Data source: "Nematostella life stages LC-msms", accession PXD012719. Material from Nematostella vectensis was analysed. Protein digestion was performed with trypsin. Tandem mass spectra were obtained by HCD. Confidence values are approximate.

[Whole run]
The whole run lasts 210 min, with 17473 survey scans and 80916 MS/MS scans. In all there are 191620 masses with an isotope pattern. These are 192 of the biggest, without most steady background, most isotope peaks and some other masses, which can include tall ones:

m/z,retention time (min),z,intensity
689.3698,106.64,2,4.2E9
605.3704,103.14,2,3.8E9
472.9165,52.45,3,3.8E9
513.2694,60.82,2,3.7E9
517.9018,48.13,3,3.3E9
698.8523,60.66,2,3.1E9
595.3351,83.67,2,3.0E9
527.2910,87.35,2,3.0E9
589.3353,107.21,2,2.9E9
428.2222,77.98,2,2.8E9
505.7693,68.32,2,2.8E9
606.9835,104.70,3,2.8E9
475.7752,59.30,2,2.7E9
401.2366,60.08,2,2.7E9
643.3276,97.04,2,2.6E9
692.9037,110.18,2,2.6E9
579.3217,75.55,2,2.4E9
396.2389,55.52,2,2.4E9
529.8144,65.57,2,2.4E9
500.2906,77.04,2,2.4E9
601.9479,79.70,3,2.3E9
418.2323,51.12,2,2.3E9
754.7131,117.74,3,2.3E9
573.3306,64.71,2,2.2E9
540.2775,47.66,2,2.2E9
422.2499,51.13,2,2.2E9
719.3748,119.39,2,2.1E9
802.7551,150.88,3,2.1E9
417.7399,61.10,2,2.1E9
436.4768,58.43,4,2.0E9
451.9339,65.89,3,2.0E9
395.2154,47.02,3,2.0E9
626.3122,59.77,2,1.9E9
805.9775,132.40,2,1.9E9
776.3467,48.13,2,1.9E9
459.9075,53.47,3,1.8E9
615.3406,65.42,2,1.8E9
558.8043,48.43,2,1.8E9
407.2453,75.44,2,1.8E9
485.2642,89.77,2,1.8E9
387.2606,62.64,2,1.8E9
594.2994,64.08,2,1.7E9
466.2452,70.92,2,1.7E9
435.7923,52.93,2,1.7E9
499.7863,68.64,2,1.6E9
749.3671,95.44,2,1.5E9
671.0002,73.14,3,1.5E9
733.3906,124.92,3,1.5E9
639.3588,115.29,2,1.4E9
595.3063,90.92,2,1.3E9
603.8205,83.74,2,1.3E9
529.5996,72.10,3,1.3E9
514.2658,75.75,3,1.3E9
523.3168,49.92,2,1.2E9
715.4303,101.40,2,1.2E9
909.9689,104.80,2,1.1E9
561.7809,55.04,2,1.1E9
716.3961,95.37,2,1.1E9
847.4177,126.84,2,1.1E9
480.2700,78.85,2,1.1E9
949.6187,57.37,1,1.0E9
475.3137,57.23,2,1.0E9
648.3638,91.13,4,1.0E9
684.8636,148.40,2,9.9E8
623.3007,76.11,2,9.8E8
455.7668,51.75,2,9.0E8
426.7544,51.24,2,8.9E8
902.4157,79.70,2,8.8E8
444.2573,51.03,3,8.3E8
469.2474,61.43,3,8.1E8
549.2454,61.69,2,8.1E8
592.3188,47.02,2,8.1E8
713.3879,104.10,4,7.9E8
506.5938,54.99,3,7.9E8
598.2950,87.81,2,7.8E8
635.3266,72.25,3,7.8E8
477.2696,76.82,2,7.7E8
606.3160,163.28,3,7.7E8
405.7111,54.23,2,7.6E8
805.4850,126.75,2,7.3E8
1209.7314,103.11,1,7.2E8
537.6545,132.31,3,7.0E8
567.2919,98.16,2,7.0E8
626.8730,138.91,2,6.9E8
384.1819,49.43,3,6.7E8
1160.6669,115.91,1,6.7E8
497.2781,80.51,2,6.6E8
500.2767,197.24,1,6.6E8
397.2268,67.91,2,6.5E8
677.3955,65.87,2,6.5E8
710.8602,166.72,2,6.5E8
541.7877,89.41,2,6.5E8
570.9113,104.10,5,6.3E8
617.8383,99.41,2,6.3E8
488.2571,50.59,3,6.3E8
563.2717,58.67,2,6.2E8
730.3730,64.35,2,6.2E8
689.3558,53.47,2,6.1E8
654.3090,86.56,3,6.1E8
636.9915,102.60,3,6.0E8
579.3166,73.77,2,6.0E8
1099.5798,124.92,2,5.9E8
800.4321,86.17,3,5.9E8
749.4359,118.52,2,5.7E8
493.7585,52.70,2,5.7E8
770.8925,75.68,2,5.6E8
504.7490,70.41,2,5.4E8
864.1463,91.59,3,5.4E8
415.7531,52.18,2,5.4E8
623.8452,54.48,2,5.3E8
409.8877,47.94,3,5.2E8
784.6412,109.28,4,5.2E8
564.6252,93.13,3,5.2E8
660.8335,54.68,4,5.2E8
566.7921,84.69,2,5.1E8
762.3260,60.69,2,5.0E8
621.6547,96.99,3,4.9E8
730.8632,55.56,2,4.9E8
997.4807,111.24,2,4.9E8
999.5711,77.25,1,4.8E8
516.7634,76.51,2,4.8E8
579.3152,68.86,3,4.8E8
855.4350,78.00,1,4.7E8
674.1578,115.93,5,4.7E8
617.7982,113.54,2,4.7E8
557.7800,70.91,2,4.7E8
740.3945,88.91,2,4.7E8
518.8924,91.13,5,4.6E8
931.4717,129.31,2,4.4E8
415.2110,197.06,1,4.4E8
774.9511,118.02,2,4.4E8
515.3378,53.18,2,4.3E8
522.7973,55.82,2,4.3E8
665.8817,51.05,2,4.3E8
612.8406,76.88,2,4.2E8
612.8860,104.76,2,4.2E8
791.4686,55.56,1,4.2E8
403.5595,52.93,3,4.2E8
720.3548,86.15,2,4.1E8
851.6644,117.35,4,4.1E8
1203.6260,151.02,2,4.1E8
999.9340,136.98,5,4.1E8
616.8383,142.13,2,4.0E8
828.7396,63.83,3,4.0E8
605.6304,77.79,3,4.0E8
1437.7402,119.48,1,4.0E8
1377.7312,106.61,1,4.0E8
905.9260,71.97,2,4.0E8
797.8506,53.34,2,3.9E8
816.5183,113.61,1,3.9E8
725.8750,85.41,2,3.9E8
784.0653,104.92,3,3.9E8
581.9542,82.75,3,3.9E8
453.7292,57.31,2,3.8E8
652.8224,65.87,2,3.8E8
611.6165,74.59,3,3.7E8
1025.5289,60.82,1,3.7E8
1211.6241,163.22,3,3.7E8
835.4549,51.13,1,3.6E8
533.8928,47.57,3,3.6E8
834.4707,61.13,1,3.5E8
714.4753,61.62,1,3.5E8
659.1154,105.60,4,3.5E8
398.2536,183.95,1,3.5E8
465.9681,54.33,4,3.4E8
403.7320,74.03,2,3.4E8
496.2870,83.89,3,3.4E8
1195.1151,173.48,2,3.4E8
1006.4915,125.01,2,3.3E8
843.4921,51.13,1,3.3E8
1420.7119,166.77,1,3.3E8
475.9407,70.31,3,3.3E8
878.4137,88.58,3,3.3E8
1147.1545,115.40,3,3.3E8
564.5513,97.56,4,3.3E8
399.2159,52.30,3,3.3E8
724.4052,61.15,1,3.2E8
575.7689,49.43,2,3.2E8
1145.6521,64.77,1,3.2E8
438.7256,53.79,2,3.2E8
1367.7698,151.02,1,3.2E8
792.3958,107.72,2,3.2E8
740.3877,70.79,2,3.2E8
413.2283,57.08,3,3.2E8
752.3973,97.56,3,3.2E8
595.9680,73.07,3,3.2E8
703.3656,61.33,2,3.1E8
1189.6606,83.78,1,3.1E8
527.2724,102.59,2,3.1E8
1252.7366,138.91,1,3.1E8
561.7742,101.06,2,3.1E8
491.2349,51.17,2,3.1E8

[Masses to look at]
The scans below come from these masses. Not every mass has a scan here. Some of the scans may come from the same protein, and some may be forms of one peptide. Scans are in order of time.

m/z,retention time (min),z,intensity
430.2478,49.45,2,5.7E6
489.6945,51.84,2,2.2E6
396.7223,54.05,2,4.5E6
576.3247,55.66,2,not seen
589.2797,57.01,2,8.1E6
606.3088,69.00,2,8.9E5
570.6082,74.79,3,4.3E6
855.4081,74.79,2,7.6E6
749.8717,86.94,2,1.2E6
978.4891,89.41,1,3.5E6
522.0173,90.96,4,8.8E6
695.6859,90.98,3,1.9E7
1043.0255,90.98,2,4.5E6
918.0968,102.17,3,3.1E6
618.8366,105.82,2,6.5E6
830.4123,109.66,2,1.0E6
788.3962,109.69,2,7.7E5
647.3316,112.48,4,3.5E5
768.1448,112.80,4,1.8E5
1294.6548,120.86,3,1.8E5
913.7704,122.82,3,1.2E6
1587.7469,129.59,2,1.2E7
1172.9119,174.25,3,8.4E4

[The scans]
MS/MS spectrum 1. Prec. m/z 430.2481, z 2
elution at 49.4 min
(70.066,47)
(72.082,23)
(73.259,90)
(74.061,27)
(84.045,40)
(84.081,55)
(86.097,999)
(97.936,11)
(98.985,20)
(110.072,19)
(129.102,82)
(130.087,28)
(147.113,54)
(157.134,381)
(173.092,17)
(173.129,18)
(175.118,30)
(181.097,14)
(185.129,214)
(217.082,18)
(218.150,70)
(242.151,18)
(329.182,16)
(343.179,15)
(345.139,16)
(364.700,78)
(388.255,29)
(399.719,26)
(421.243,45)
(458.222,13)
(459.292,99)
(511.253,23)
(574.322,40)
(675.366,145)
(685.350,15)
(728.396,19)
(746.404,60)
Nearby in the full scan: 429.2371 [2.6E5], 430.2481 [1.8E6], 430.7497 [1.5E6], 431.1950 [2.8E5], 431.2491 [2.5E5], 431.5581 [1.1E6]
Assignment: LATDAGLAK (near certain, 99%)
Peak annotations:
(70.066,47) unassigned
(72.082,23) unassigned
(73.259,90) unassigned
(74.061,27) imm T
(84.045,40) unassigned
(84.081,55) imm K-NH3
(86.097,999) imm L/I
(97.936,11) unassigned
(98.985,20) unassigned
(110.072,19) unassigned
(129.102,82) y_1-H2O
(130.087,28) y_1-NH3
(147.113,54) y_1
(157.134,381) a_2
(173.092,17) internal-AT
(173.129,18) unassigned
(175.118,30) unassigned
(181.097,14) unassigned
(185.129,214) b_2
(217.082,18) internal-TD
(218.150,70) y_2
(242.151,18) internal-AGL
(329.182,16) y_7-H2O 2+
(343.179,15) unassigned
(345.139,16) internal-TDAG
(364.700,78) y_8-H2O 2+
(388.255,29) y_4
(399.719,26) unassigned
(421.243,45) parent-H2O 2+
(458.222,13) unassigned
(459.292,99) y_5
(511.253,23) b_6-H2O
(574.322,40) y_6
(675.366,145) y_7
(685.350,15) unassigned
(728.396,19) y_8-H2O
(746.404,60) y_8

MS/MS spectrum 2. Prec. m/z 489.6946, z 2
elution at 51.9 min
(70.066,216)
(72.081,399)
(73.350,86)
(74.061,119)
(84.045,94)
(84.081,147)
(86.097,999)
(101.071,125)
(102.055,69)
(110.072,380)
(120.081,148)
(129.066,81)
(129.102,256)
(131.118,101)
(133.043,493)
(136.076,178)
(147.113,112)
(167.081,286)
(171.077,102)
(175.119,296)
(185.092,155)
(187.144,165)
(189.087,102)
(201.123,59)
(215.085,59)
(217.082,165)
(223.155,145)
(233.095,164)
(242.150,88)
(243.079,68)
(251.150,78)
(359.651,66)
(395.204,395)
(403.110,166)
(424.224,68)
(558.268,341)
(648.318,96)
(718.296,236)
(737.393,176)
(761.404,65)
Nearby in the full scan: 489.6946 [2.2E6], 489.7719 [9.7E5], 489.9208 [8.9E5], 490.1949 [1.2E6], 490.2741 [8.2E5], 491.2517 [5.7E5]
Assignment: EMC[Carbamidomethyl]YGYR (near certain, 98%)
Peak annotations:
(70.066,216) unassigned
(72.081,399) unassigned
(73.350,86) unassigned
(74.061,119) unassigned
(84.045,94) imm E-H2O
(84.081,147) unassigned
(86.097,999) unassigned
(101.071,125) unassigned
(102.055,69) a_1
(110.072,380) unassigned
(120.081,148) unassigned
(129.066,81) unassigned
(129.102,256) unassigned
(131.118,101) unassigned
(133.043,493) imm C(cam)
(136.076,178) imm Y
(147.113,112) unassigned
(167.081,286) unassigned
(171.077,102) unassigned
(175.119,296) y_1
(185.092,155) unassigned
(187.144,165) unassigned
(189.087,102) unassigned
(201.123,59) unassigned
(215.085,59) unassigned
(217.082,165) unassigned
(223.155,145) unassigned
(233.095,164) a_2
(242.150,88) unassigned
(243.079,68) b_2-H2O
(251.150,78) unassigned
(359.651,66) y_5 2+
(395.204,395) y_3
(403.110,166) b_3-H2O
(424.224,68) unassigned
(558.268,341) y_4
(648.318,96) unassigned
(718.296,236) y_5
(737.393,176) unassigned
(761.404,65) unassigned

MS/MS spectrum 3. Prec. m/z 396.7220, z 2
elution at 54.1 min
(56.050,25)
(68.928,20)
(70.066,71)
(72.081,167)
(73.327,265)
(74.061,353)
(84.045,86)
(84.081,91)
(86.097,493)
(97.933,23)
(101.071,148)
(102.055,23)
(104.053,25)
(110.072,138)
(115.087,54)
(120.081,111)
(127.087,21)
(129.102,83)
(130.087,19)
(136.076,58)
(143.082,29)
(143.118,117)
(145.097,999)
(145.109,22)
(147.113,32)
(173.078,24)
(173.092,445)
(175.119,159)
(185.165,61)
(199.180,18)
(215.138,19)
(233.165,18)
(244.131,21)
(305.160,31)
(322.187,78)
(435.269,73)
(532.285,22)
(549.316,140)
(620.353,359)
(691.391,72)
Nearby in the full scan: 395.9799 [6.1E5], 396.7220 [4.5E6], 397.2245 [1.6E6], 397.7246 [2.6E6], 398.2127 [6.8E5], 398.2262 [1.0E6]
Assignment: TAANLFR (near certain, 99%)
Peak annotations:
(56.050,25) unassigned
(68.928,20) unassigned
(70.066,71) unassigned
(72.081,167) unassigned
(73.327,265) unassigned
(74.061,353) a_1
(84.045,86) unassigned
(84.081,91) unassigned
(86.097,493) imm L/I
(97.933,23) unassigned
(101.071,148) unassigned
(102.055,23) unassigned
(104.053,25) unassigned
(110.072,138) unassigned
(115.087,54) internal-AA-CO
(120.081,111) imm F
(127.087,21) unassigned
(129.102,83) unassigned
(130.087,19) unassigned
(136.076,58) unassigned
(143.082,29) internal-AA
(143.118,117) unassigned
(145.097,999) a_2
(145.109,22) unassigned
(147.113,32) unassigned
(173.078,24) unassigned
(173.092,445) b_2
(175.119,159) y_1
(185.165,61) unassigned
(199.180,18) unassigned
(215.138,19) unassigned
(233.165,18) unassigned
(244.131,21) b_3
(305.160,31) y_2-NH3
(322.187,78) y_2
(435.269,73) y_3
(532.285,22) y_4-NH3
(549.316,140) y_4
(620.353,359) y_5
(691.391,72) y_6

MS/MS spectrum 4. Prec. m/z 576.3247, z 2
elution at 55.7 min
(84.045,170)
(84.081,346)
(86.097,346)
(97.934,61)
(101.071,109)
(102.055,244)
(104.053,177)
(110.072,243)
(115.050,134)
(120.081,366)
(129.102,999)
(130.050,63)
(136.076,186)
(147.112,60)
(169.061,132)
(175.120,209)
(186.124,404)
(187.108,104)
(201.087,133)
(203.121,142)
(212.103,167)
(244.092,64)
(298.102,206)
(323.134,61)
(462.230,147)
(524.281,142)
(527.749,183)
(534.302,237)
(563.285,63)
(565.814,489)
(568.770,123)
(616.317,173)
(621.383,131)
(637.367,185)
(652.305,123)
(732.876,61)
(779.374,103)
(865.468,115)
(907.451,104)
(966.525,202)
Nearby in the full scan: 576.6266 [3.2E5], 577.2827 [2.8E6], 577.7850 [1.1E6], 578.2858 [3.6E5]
Assignment: GKTDIIFTTR (near certain, 99%)
Peak annotations:
(84.045,170) unassigned
(84.081,346) imm K-NH3
(86.097,346) imm L/I
(97.934,61) unassigned
(101.071,109) unassigned
(102.055,244) unassigned
(104.053,177) unassigned
(110.072,243) unassigned
(115.050,134) unassigned
(120.081,366) imm F
(129.102,999) unassigned
(130.050,63) unassigned
(136.076,186) unassigned
(147.112,60) unassigned
(169.061,132) unassigned
(175.120,209) y_1
(186.124,404) b_2
(187.108,104) unassigned
(201.087,133) unassigned
(203.121,142) unassigned
(212.103,167) unassigned
(244.092,64) unassigned
(298.102,206) unassigned
(323.134,61) unassigned
(462.230,147) unassigned
(524.281,142) y_4
(527.749,183) unassigned
(534.302,237) unassigned
(563.285,63) unassigned
(565.814,489) unassigned
(568.770,123) unassigned
(616.317,173) unassigned
(621.383,131) unassigned
(637.367,185) y_5
(652.305,123) unassigned
(732.876,61) unassigned
(779.374,103) unassigned
(865.468,115) y_7
(907.451,104) unassigned
(966.525,202) y_8

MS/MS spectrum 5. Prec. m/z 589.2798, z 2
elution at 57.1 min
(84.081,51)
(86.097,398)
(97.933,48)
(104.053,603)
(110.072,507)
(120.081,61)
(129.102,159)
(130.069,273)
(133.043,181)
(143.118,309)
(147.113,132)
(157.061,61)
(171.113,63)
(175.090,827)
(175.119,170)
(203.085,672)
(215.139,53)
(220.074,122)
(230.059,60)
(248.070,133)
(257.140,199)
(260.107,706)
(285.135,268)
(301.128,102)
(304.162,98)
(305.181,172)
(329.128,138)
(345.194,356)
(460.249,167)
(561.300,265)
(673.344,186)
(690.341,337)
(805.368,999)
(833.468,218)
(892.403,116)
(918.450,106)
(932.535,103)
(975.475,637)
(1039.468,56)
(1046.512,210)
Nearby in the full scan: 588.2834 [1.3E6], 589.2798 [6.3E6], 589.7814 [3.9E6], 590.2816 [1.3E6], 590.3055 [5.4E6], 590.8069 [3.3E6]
Assignment: MAGIDETGVER (near certain, 99%)
Peak annotations:
(84.081,51) unassigned
(86.097,398) imm L/I
(97.933,48) unassigned
(104.053,603) imm M
(110.072,507) unassigned
(120.081,61) unassigned
(129.102,159) unassigned
(130.069,273) unassigned
(133.043,181) unassigned
(143.118,309) internal-GI-CO
(147.113,132) unassigned
(157.061,61) unassigned
(171.113,63) internal-GI
(175.090,827) a_2
(175.119,170) y_1
(203.085,672) b_2
(215.139,53) unassigned
(220.074,122) unassigned
(230.059,60) unassigned
(248.070,133) unassigned
(257.140,199) unassigned
(260.107,706) b_3
(285.135,268) unassigned
(301.128,102) unassigned
(304.162,98) y_2
(305.181,172) unassigned
(329.128,138) unassigned
(345.194,356) unassigned
(460.249,167) y_4
(561.300,265) y_5
(673.344,186) unassigned
(690.341,337) y_6
(805.368,999) y_7
(833.468,218) unassigned
(892.403,116) unassigned
(918.450,106) y_8
(932.535,103) unassigned
(975.475,637) y_9
(1039.468,56) unassigned
(1046.512,210) y_10

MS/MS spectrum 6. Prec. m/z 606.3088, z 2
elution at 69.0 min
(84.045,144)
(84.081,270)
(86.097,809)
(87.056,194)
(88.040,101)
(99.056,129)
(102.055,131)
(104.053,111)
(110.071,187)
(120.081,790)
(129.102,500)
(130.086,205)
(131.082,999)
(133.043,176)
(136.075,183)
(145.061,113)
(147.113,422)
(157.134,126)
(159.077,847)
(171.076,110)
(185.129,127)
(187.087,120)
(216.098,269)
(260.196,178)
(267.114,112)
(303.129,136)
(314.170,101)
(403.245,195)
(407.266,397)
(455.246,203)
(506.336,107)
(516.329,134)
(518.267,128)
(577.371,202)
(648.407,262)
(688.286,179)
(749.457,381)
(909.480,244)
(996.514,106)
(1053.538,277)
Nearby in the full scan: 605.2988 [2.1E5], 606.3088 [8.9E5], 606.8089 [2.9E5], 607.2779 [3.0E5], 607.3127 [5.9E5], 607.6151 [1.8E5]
Assignment: SAGSC[Carbamidomethyl]TAAVFLK (near certain, 99%)
Peak annotations:
(84.045,144) unassigned
(84.081,270) imm K-NH3
(86.097,809) imm L/I
(87.056,194) unassigned
(88.040,101) unassigned
(99.056,129) unassigned
(102.055,131) unassigned
(104.053,111) unassigned
(110.071,187) unassigned
(120.081,790) imm F
(129.102,500) y_1-H2O
(130.086,205) y_1-NH3
(131.082,999) a_2
(133.043,176) imm C(cam)
(136.075,183) unassigned
(145.061,113) internal-GS
(147.113,422) y_1
(157.134,126) unassigned
(159.077,847) b_2
(171.076,110) unassigned
(185.129,127) unassigned
(187.087,120) unassigned
(216.098,269) b_3
(260.196,178) y_2
(267.114,112) unassigned
(303.129,136) b_4
(314.170,101) unassigned
(403.245,195) unassigned
(407.266,397) y_3
(455.246,203) y_8 2+
(506.336,107) y_4
(516.329,134) unassigned
(518.267,128) y_10-H2O 2+
(577.371,202) y_5
(648.407,262) y_6
(688.286,179) unassigned
(749.457,381) y_7
(909.480,244) y_8
(996.514,106) y_9
(1053.538,277) y_10

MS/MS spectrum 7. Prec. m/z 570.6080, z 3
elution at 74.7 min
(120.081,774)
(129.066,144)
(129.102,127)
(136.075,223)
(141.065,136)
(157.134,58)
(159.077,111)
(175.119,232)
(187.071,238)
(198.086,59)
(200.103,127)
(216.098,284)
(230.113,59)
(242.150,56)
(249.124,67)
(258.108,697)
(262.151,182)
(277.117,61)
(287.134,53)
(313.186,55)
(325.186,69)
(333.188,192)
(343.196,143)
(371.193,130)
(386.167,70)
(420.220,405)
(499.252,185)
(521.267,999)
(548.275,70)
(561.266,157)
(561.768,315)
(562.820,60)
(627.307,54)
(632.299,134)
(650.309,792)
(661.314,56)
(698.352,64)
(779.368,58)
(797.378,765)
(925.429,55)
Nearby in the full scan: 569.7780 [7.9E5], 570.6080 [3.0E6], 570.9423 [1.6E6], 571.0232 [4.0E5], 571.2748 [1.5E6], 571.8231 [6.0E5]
Assignment: ADALQAGASQFETSASR (near certain, 99%)
Peak annotations:
(120.081,774) imm F
(129.066,144) internal-AG
(129.102,127) unassigned
(136.075,223) unassigned
(141.065,136) unassigned
(157.134,58) unassigned
(159.077,111) a_2
(175.119,232) y_1
(187.071,238) b_2
(198.086,59) internal-SQ-H2O
(200.103,127) internal-QA
(216.098,284) internal-SQ
(230.113,59) a_3
(242.150,56) internal-LQ
(249.124,67) internal-FE-CO
(258.108,697) b_3
(262.151,182) y_2
(277.117,61) internal-FE
(287.134,53) internal-ASQ
(313.186,55) internal-ALQ
(325.186,69) unassigned
(333.188,192) y_3
(343.196,143) a_4
(371.193,130) b_4
(386.167,70) unassigned
(420.220,405) y_4
(499.252,185) b_5
(521.267,999) y_5
(548.275,70) unassigned
(561.266,157) unassigned
(561.768,315) unassigned
(562.820,60) unassigned
(627.307,54) b_7
(632.299,134) y_6-H2O
(650.309,792) y_6
(661.314,56) y_13-H2O 2+
(698.352,64) b_8
(779.368,58) y_7-H2O
(797.378,765) y_7
(925.429,55) y_8

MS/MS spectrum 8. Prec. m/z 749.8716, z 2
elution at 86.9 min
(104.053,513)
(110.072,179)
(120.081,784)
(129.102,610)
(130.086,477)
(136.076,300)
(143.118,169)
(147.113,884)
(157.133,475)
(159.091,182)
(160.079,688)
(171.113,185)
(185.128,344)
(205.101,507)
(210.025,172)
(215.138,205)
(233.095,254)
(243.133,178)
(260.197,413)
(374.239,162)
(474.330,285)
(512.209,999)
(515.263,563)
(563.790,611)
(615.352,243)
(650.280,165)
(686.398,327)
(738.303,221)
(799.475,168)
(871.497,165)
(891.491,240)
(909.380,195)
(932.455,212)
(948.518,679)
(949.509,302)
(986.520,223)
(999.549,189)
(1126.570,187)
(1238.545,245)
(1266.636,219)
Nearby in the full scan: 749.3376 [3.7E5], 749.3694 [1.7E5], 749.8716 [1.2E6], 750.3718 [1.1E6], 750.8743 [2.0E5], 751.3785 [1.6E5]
Assignment: MTGGGFGGC[Carbamidomethyl]TVTLLK (very likely, 90%)
Peak annotations:
(104.053,513) imm M
(110.072,179) unassigned
(120.081,784) imm F
(129.102,610) y_1-H2O
(130.086,477) y_1-NH3
(136.076,300) unassigned
(143.118,169) unassigned
(147.113,884) y_1
(157.133,475) unassigned
(159.091,182) unassigned
(160.079,688) unassigned
(171.113,185) unassigned
(185.128,344) unassigned
(205.101,507) a_2
(210.025,172) unassigned
(215.138,205) unassigned
(233.095,254) b_2
(243.133,178) unassigned
(260.197,413) y_2
(374.239,162) unassigned
(474.330,285) y_4
(512.209,999) unassigned
(515.263,563) unassigned
(563.790,611) unassigned
(615.352,243) unassigned
(650.280,165) unassigned
(686.398,327) unassigned
(738.303,221) unassigned
(799.475,168) unassigned
(871.497,165) unassigned
(891.491,240) y_8
(909.380,195) unassigned
(932.455,212) unassigned
(948.518,679) y_9
(949.509,302) unassigned
(986.520,223) unassigned
(999.549,189) unassigned
(1126.570,187) unassigned
(1238.545,245) unassigned
(1266.636,219) y_13

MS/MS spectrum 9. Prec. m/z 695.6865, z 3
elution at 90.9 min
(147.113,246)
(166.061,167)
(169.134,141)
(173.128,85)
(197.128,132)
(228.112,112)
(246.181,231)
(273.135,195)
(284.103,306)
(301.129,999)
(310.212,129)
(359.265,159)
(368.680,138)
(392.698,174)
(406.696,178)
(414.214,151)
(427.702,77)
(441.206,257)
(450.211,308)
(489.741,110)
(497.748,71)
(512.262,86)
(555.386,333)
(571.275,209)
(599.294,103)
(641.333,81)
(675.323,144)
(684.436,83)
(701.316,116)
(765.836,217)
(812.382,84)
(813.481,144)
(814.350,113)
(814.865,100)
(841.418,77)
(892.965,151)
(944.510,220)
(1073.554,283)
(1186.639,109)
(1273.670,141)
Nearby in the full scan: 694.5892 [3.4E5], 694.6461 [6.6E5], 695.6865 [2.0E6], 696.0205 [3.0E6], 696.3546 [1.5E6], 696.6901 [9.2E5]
Assignment: YHLNFHSIEMEEPVLVK (near certain, 99%)
Peak annotations:
(147.113,246) y_1
(166.061,167) unassigned
(169.134,141) internal-PV-CO
(173.128,85) unassigned
(197.128,132) internal-PV
(228.112,112) unassigned
(246.181,231) y_2
(273.135,195) a_2
(284.103,306) unassigned
(301.129,999) b_2
(310.212,129) internal-PVL
(359.265,159) y_3
(368.680,138) unassigned
(392.698,174) unassigned
(406.696,178) b_6 2+
(414.214,151) b_3
(427.702,77) unassigned
(441.206,257) b_7-H2O 2+
(450.211,308) b_7 2+
(489.741,110) unassigned
(497.748,71) b_8-H2O 2+
(512.262,86) internal-HLNF
(555.386,333) y_5
(571.275,209) b_9 2+
(599.294,103) unassigned
(641.333,81) y_16 3+
(675.323,144) b_5
(684.436,83) unassigned
(701.316,116) b_11 2+
(765.836,217) b_12 2+
(812.382,84) b_6
(813.481,144) unassigned
(814.350,113) unassigned
(814.865,100) unassigned
(841.418,77) unassigned
(892.965,151) y_15 2+
(944.510,220) y_8
(1073.554,283) y_9
(1186.639,109) y_10
(1273.670,141) y_11

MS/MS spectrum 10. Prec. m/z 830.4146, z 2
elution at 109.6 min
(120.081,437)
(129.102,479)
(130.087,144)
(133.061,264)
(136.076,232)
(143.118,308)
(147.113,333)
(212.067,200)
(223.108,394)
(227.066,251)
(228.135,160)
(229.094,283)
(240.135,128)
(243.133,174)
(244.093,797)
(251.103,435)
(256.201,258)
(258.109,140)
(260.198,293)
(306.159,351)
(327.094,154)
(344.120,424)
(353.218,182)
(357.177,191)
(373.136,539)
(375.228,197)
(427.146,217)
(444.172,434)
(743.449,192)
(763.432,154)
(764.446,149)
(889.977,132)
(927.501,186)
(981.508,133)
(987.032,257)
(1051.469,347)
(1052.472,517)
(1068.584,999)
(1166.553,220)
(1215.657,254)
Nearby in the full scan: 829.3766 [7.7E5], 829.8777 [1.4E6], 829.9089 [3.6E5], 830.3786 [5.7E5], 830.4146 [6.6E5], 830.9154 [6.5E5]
Assignment: DQEAFPNNPSLWLK at M+1 (near certain, 99%)
Peak annotations:
(120.081,437) imm F
(129.102,479) y_1-H2O
(130.087,144) y_1-NH3
(133.061,264) unassigned
(136.076,232) unassigned
(143.118,308) unassigned
(147.113,333) y_1
(212.067,200) unassigned
(223.108,394) unassigned
(227.066,251) b_2-NH3
(228.135,160) unassigned
(229.094,283) internal-NN
(240.135,128) unassigned
(243.133,174) unassigned
(244.093,797) b_2
(251.103,435) unassigned
(256.201,258) unassigned
(258.109,140) internal-QE
(260.198,293) y_2
(306.159,351) unassigned
(327.094,154) unassigned
(344.120,424) unassigned
(353.218,182) unassigned
(357.177,191) unassigned
(373.136,539) b_3
(375.228,197) unassigned
(427.146,217) b_4-NH3
(444.172,434) b_4
(743.449,192) y_6
(763.432,154) unassigned
(764.446,149) unassigned
(889.977,132) unassigned
(927.501,186) unassigned
(981.508,133) unassigned
(987.032,257) unassigned
(1051.469,347) unassigned
(1052.472,517) unassigned
(1068.584,999) y_9
(1166.553,220) unassigned
(1215.657,254) y_10

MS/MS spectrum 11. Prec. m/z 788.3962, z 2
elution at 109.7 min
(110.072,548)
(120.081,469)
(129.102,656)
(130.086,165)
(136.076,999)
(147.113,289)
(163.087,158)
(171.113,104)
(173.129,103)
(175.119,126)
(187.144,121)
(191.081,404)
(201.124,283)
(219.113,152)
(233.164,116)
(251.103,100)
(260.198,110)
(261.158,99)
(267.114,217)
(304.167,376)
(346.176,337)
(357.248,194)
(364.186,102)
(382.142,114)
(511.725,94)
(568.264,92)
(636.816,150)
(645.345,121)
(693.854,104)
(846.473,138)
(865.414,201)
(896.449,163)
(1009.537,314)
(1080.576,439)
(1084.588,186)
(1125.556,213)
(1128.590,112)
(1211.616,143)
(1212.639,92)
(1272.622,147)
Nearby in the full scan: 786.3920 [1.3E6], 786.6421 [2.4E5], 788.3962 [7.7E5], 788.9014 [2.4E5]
Assignment: [Carbamyl]-FIFTQASDSFNKK (long shot, 35%)
Peak annotations:
(110.072,548) unassigned
(120.081,469) imm F
(129.102,656) y_1-H2O
(130.086,165) y_1-NH3
(136.076,999) unassigned
(147.113,289) y_1
(163.087,158) a_1
(171.113,104) unassigned
(173.129,103) unassigned
(175.119,126) unassigned
(187.144,121) unassigned
(191.081,404) b_1
(201.124,283) unassigned
(219.113,152) unassigned
(233.164,116) unassigned
(251.103,100) unassigned
(260.198,110) unassigned
(261.158,99) unassigned
(267.114,217) unassigned
(304.167,376) b_2
(346.176,337) unassigned
(357.248,194) unassigned
(364.186,102) unassigned
(382.142,114) unassigned
(511.725,94) unassigned
(568.264,92) unassigned
(636.816,150) y_11 2+
(645.345,121) unassigned
(693.854,104) unassigned
(846.473,138) unassigned
(865.414,201) unassigned
(896.449,163) y_8
(1009.537,314) unassigned
(1080.576,439) unassigned
(1084.588,186) unassigned
(1125.556,213) y_10
(1128.590,112) unassigned
(1211.616,143) unassigned
(1212.639,92) unassigned
(1272.622,147) y_11

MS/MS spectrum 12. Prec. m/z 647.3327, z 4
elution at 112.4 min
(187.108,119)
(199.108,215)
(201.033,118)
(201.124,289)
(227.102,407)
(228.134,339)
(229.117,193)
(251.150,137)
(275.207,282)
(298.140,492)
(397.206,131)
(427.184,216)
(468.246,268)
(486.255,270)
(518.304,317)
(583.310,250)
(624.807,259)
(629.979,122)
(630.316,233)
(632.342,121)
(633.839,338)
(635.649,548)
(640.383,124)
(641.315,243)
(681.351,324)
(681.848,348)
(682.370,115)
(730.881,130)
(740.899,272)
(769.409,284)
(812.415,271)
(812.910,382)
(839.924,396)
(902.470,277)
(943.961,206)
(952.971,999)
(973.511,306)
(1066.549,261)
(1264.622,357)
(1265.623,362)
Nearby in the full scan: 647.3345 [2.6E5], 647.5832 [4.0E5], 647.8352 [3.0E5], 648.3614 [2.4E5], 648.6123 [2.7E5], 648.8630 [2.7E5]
Assignment: LDVASPVPEAETIYQAFDIHDKK (very likely, 90%)
Peak annotations:
(187.108,119) y_3-NH3 2+
(199.108,215) internal-PE-CO
(201.033,118) unassigned
(201.124,289) a_2
(227.102,407) internal-PE
(228.134,339) unassigned
(229.117,193) b_2
(251.150,137) internal-IH
(275.207,282) y_2
(298.140,492) internal-PEA
(397.206,131) internal-VPEA
(427.184,216) internal-PEAE
(468.246,268) b_5-H2O
(486.255,270) b_5
(518.304,317) unassigned
(583.310,250) b_6
(624.807,259) unassigned
(629.979,122) unassigned
(630.316,233) unassigned
(632.342,121) unassigned
(633.839,338) unassigned
(635.649,548) y_16 3+
(640.383,124) y_5
(641.315,243) internal-PEAETI
(681.351,324) unassigned
(681.848,348) unassigned
(682.370,115) b_7
(730.881,130) y_12-H2O 2+
(740.899,272) unassigned
(769.409,284) unassigned
(812.415,271) unassigned
(812.910,382) unassigned
(839.924,396) y_14 2+
(902.470,277) y_7
(943.961,206) y_16-H2O 2+
(952.971,999) y_16 2+
(973.511,306) y_8
(1066.549,261) unassigned
(1264.622,357) y_10
(1265.623,362) y_10 isotope

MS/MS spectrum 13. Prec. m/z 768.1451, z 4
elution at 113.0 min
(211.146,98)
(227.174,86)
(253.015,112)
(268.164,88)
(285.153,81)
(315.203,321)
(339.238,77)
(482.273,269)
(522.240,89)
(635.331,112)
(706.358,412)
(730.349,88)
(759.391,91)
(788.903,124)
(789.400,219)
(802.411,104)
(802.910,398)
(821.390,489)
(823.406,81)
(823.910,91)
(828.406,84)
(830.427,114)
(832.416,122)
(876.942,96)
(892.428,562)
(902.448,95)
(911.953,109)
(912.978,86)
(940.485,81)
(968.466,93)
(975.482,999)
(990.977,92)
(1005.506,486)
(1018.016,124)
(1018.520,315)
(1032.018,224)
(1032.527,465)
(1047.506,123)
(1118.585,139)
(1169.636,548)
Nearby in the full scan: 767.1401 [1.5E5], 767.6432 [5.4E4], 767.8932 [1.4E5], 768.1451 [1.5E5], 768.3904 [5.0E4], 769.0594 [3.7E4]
Assignment: RIPDIHRFEEPWSTGQILADAQNFAR at M+2 (very likely, 90%)
Peak annotations:
(211.146,98) internal-IP
(227.174,86) internal-IL
(253.015,112) unassigned
(268.164,88) unassigned
(285.153,81) unassigned
(315.203,321) unassigned
(339.238,77) unassigned
(482.273,269) b_4
(522.240,89) unassigned
(635.331,112) y_5
(706.358,412) y_6
(730.349,88) unassigned
(759.391,91) unassigned
(788.903,124) b_12 2+
(789.400,219) b_12 2+ isotope
(802.411,104) unassigned
(802.910,398) unassigned
(821.390,489) y_7
(823.406,81) b_13-H2O 2+
(823.910,91) b_13-NH3 2+
(828.406,84) unassigned
(830.427,114) y_15-H2O 2+
(832.416,122) b_13 2+
(876.942,96) unassigned
(892.428,562) y_8
(902.448,95) b_15-H2O 2+
(911.953,109) unassigned
(912.978,86) unassigned
(940.485,81) unassigned
(968.466,93) unassigned
(975.482,999) b_16 2+
(990.977,92) unassigned
(1005.506,486) y_9
(1018.016,124) unassigned
(1018.520,315) unassigned
(1032.018,224) b_17 2+
(1032.527,465) b_17 2+ isotope
(1047.506,123) unassigned
(1118.585,139) y_10
(1169.636,548) unassigned

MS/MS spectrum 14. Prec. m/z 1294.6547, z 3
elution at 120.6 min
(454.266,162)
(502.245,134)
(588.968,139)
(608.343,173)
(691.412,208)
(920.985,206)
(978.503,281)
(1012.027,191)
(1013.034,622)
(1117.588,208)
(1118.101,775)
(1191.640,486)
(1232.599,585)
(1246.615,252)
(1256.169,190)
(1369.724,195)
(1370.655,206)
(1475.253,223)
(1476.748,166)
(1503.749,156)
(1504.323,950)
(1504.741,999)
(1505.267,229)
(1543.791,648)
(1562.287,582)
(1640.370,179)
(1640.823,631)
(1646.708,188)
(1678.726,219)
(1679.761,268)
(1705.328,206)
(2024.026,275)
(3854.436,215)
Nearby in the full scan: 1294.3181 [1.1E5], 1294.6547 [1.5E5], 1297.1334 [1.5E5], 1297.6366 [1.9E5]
Assignment: IVTSAEGTDGPDNIEFPLPSPAKPLSPGNPSWANYIK at M+2 (very likely, 85%)
Peak annotations:
(454.266,162) b_5-H2O
(502.245,134) unassigned
(588.968,139) unassigned
(608.343,173) y_5
(691.412,208) unassigned
(920.985,206) unassigned
(978.503,281) y_8
(1012.027,191) unassigned
(1013.034,622) unassigned
(1117.588,208) y_21 2+
(1118.101,775) unassigned
(1191.640,486) unassigned
(1232.599,585) unassigned
(1246.615,252) y_11
(1256.169,190) unassigned
(1369.724,195) unassigned
(1370.655,206) b_14
(1475.253,223) y_27 2+
(1476.748,166) unassigned
(1503.749,156) y_28 2+
(1504.323,950) unassigned
(1504.741,999) unassigned
(1505.267,229) unassigned
(1543.791,648) y_14
(1562.287,582) unassigned
(1640.370,179) unassigned
(1640.823,631) unassigned
(1646.708,188) unassigned
(1678.726,219) unassigned
(1679.761,268) unassigned
(1705.328,206) unassigned
(2024.026,275) y_19
(3854.436,215) unassigned

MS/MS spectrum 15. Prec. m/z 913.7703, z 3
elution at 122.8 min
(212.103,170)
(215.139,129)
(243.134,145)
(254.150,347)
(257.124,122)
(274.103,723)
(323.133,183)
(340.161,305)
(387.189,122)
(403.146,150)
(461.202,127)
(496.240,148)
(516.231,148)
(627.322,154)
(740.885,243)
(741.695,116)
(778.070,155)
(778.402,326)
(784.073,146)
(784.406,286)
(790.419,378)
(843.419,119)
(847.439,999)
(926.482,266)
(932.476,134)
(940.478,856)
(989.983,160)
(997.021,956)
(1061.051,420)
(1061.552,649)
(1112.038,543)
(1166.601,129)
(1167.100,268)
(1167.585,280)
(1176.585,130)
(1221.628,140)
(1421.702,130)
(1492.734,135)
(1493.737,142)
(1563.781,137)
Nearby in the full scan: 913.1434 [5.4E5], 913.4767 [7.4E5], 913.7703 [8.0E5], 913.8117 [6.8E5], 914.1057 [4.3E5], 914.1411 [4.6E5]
Assignment: SGEIEPFTDAQAAAEGAHLALYSFDK at M+1 (very likely, 90%)
Peak annotations:
(212.103,170) unassigned
(215.139,129) unassigned
(243.134,145) unassigned
(254.150,347) unassigned
(257.124,122) unassigned
(274.103,723) b_3
(323.133,183) unassigned
(340.161,305) unassigned
(387.189,122) b_4
(403.146,150) unassigned
(461.202,127) internal-PFTD
(496.240,148) y_4
(516.231,148) b_5
(627.322,154) unassigned
(740.885,243) unassigned
(741.695,116) unassigned
(778.070,155) unassigned
(778.402,326) unassigned
(784.073,146) unassigned
(784.406,286) unassigned
(790.419,378) unassigned
(843.419,119) y_7
(847.439,999) unassigned
(926.482,266) unassigned
(932.476,134) unassigned
(940.478,856) unassigned
(989.983,160) y_19 2+
(997.021,956) unassigned
(1061.051,420) unassigned
(1061.552,649) unassigned
(1112.038,543) y_21 2+
(1166.601,129) unassigned
(1167.100,268) unassigned
(1167.585,280) unassigned
(1176.585,130) unassigned
(1221.628,140) y_11
(1421.702,130) y_13
(1492.734,135) y_14
(1493.737,142) y_14 isotope
(1563.781,137) y_15

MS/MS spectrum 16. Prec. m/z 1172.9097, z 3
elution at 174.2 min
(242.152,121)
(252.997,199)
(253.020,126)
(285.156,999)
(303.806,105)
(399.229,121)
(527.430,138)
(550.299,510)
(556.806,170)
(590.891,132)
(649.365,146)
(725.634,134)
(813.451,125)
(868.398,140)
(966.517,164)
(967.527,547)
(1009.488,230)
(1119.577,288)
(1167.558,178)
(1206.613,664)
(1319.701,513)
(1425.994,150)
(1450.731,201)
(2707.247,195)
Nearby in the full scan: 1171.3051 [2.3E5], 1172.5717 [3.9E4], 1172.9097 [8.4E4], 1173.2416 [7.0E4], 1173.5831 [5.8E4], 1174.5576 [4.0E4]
Assignment: DLTPDHEFLVLAC[Carbamidomethyl]DGIWDVLSNQEVVDFIR at M+1 (toss-up, 60%)
Peak annotations:
(242.152,121) unassigned
(252.997,199) unassigned
(253.020,126) unassigned
(285.156,999) unassigned
(303.806,105) unassigned
(399.229,121) unassigned
(527.430,138) unassigned
(550.299,510) y_4
(556.806,170) unassigned
(590.891,132) unassigned
(649.365,146) y_5
(725.634,134) unassigned
(813.451,125) unassigned
(868.398,140) unassigned
(966.517,164) unassigned
(967.527,547) unassigned
(1009.488,230) unassigned
(1119.577,288) y_9
(1167.558,178) b_10
(1206.613,664) y_10
(1319.701,513) y_11
(1425.994,150) unassigned
(1450.731,201) unassigned
(2707.247,195) unassigned

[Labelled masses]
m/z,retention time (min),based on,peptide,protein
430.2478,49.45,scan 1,LATDAGLAK,FAS1 domain-containing protein (A7SGF8)
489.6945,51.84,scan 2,EMC[Carbamidomethyl]YGYR,Proteasome subunit beta (A7S1L2)
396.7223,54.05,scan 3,TAANLFR,Proteasome subunit beta (A7S1L2)
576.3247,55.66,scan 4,GKTDIIFTTR,Translocation protein SEC62 (A7RL65)
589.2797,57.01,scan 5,MAGIDETGVER,Proteasome subunit beta (A7S1L2)
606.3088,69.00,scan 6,SAGSC[Carbamidomethyl]TAAVFLK,Cytosol aminopeptidase (A7SX56)
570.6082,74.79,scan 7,ADALQAGASQFETSASR,V-SNARE coiled-coil homology domain-containing protein (A7S1M0)
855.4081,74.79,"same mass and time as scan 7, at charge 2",ADALQAGASQFETSASR,V-SNARE coiled-coil homology domain-containing protein (A7S1M0)
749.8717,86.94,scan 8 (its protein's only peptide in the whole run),MTGGGFGGC[Carbamidomethyl]TVTLLK,Galactokinase (A7SNG6) (rests on one peptide)
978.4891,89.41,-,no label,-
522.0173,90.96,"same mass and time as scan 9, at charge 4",YHLNFHSIEMEEPVLVK,Proteasome subunit beta (A7S1L2)
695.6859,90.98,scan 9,YHLNFHSIEMEEPVLVK,Proteasome subunit beta (A7S1L2)
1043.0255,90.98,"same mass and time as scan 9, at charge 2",YHLNFHSIEMEEPVLVK,Proteasome subunit beta (A7S1L2)
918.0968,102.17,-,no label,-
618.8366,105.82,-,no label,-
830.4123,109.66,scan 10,DQEAFPNNPSLWLK at M+1,Transmembrane protein 214 (A7SEU8)
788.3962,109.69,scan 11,[Carbamyl]-FIFTQASDSFNKK (only a guess),"Cytosol aminopeptidase (A7SX56), if the peptide is right"
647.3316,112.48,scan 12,LDVASPVPEAETIYQAFDIHDKK,Transmembrane protein 214 (A7SEU8)
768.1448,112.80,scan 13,RIPDIHRFEEPWSTGQILADAQNFAR at M+2,Cytosol aminopeptidase (A7SX56)
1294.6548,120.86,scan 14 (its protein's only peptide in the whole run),IVTSAEGTDGPDNIEFPLPSPAKPLSPGNPSWANYIK at M+2,Galactokinase (A7SNG6) (rests on one peptide)
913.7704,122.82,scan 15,SGEIEPFTDAQAAAEGAHLALYSFDK at M+1,Cytosol aminopeptidase (A7SX56)
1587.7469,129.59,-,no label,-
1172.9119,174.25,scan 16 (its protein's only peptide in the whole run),DLTPDHEFLVLAC[Carbamidomethyl]DGIWDVLSNQEVVDFIR at M+1 (uncertain),"protein-serine/threonine phosphatase (A7S778), if the peptide is right (rests on one peptide)"

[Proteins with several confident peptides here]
- Scans 2, 3, 5 and 9: 4 peptides of Proteasome subunit beta (NEMVEDRAFT_v1g101124, A7S1L2). These scans cover residues 58-88 and 173-183 of its 197 residues.
- Scans 6, 13 and 15: 3 peptides of Cytosol aminopeptidase (NEMVEDRAFT_v1g247890, A7SX56). These scans cover residues 147-172, 190-215 and 470-481 of its 536 residues. Scan 11 may belong here too.
- Scans 8 and 14: 2 peptides of Galactokinase (NEMVEDRAFT_v1g124869, A7SNG6). These scans cover residues 68-104 and 323-337 of its 369 residues.
- Scans 10 and 12: 2 peptides of Transmembrane protein 214 (NEMVEDRAFT_v1g244785, A7SEU8). These scans cover residues 35-57 and 124-137 of its 760 residues.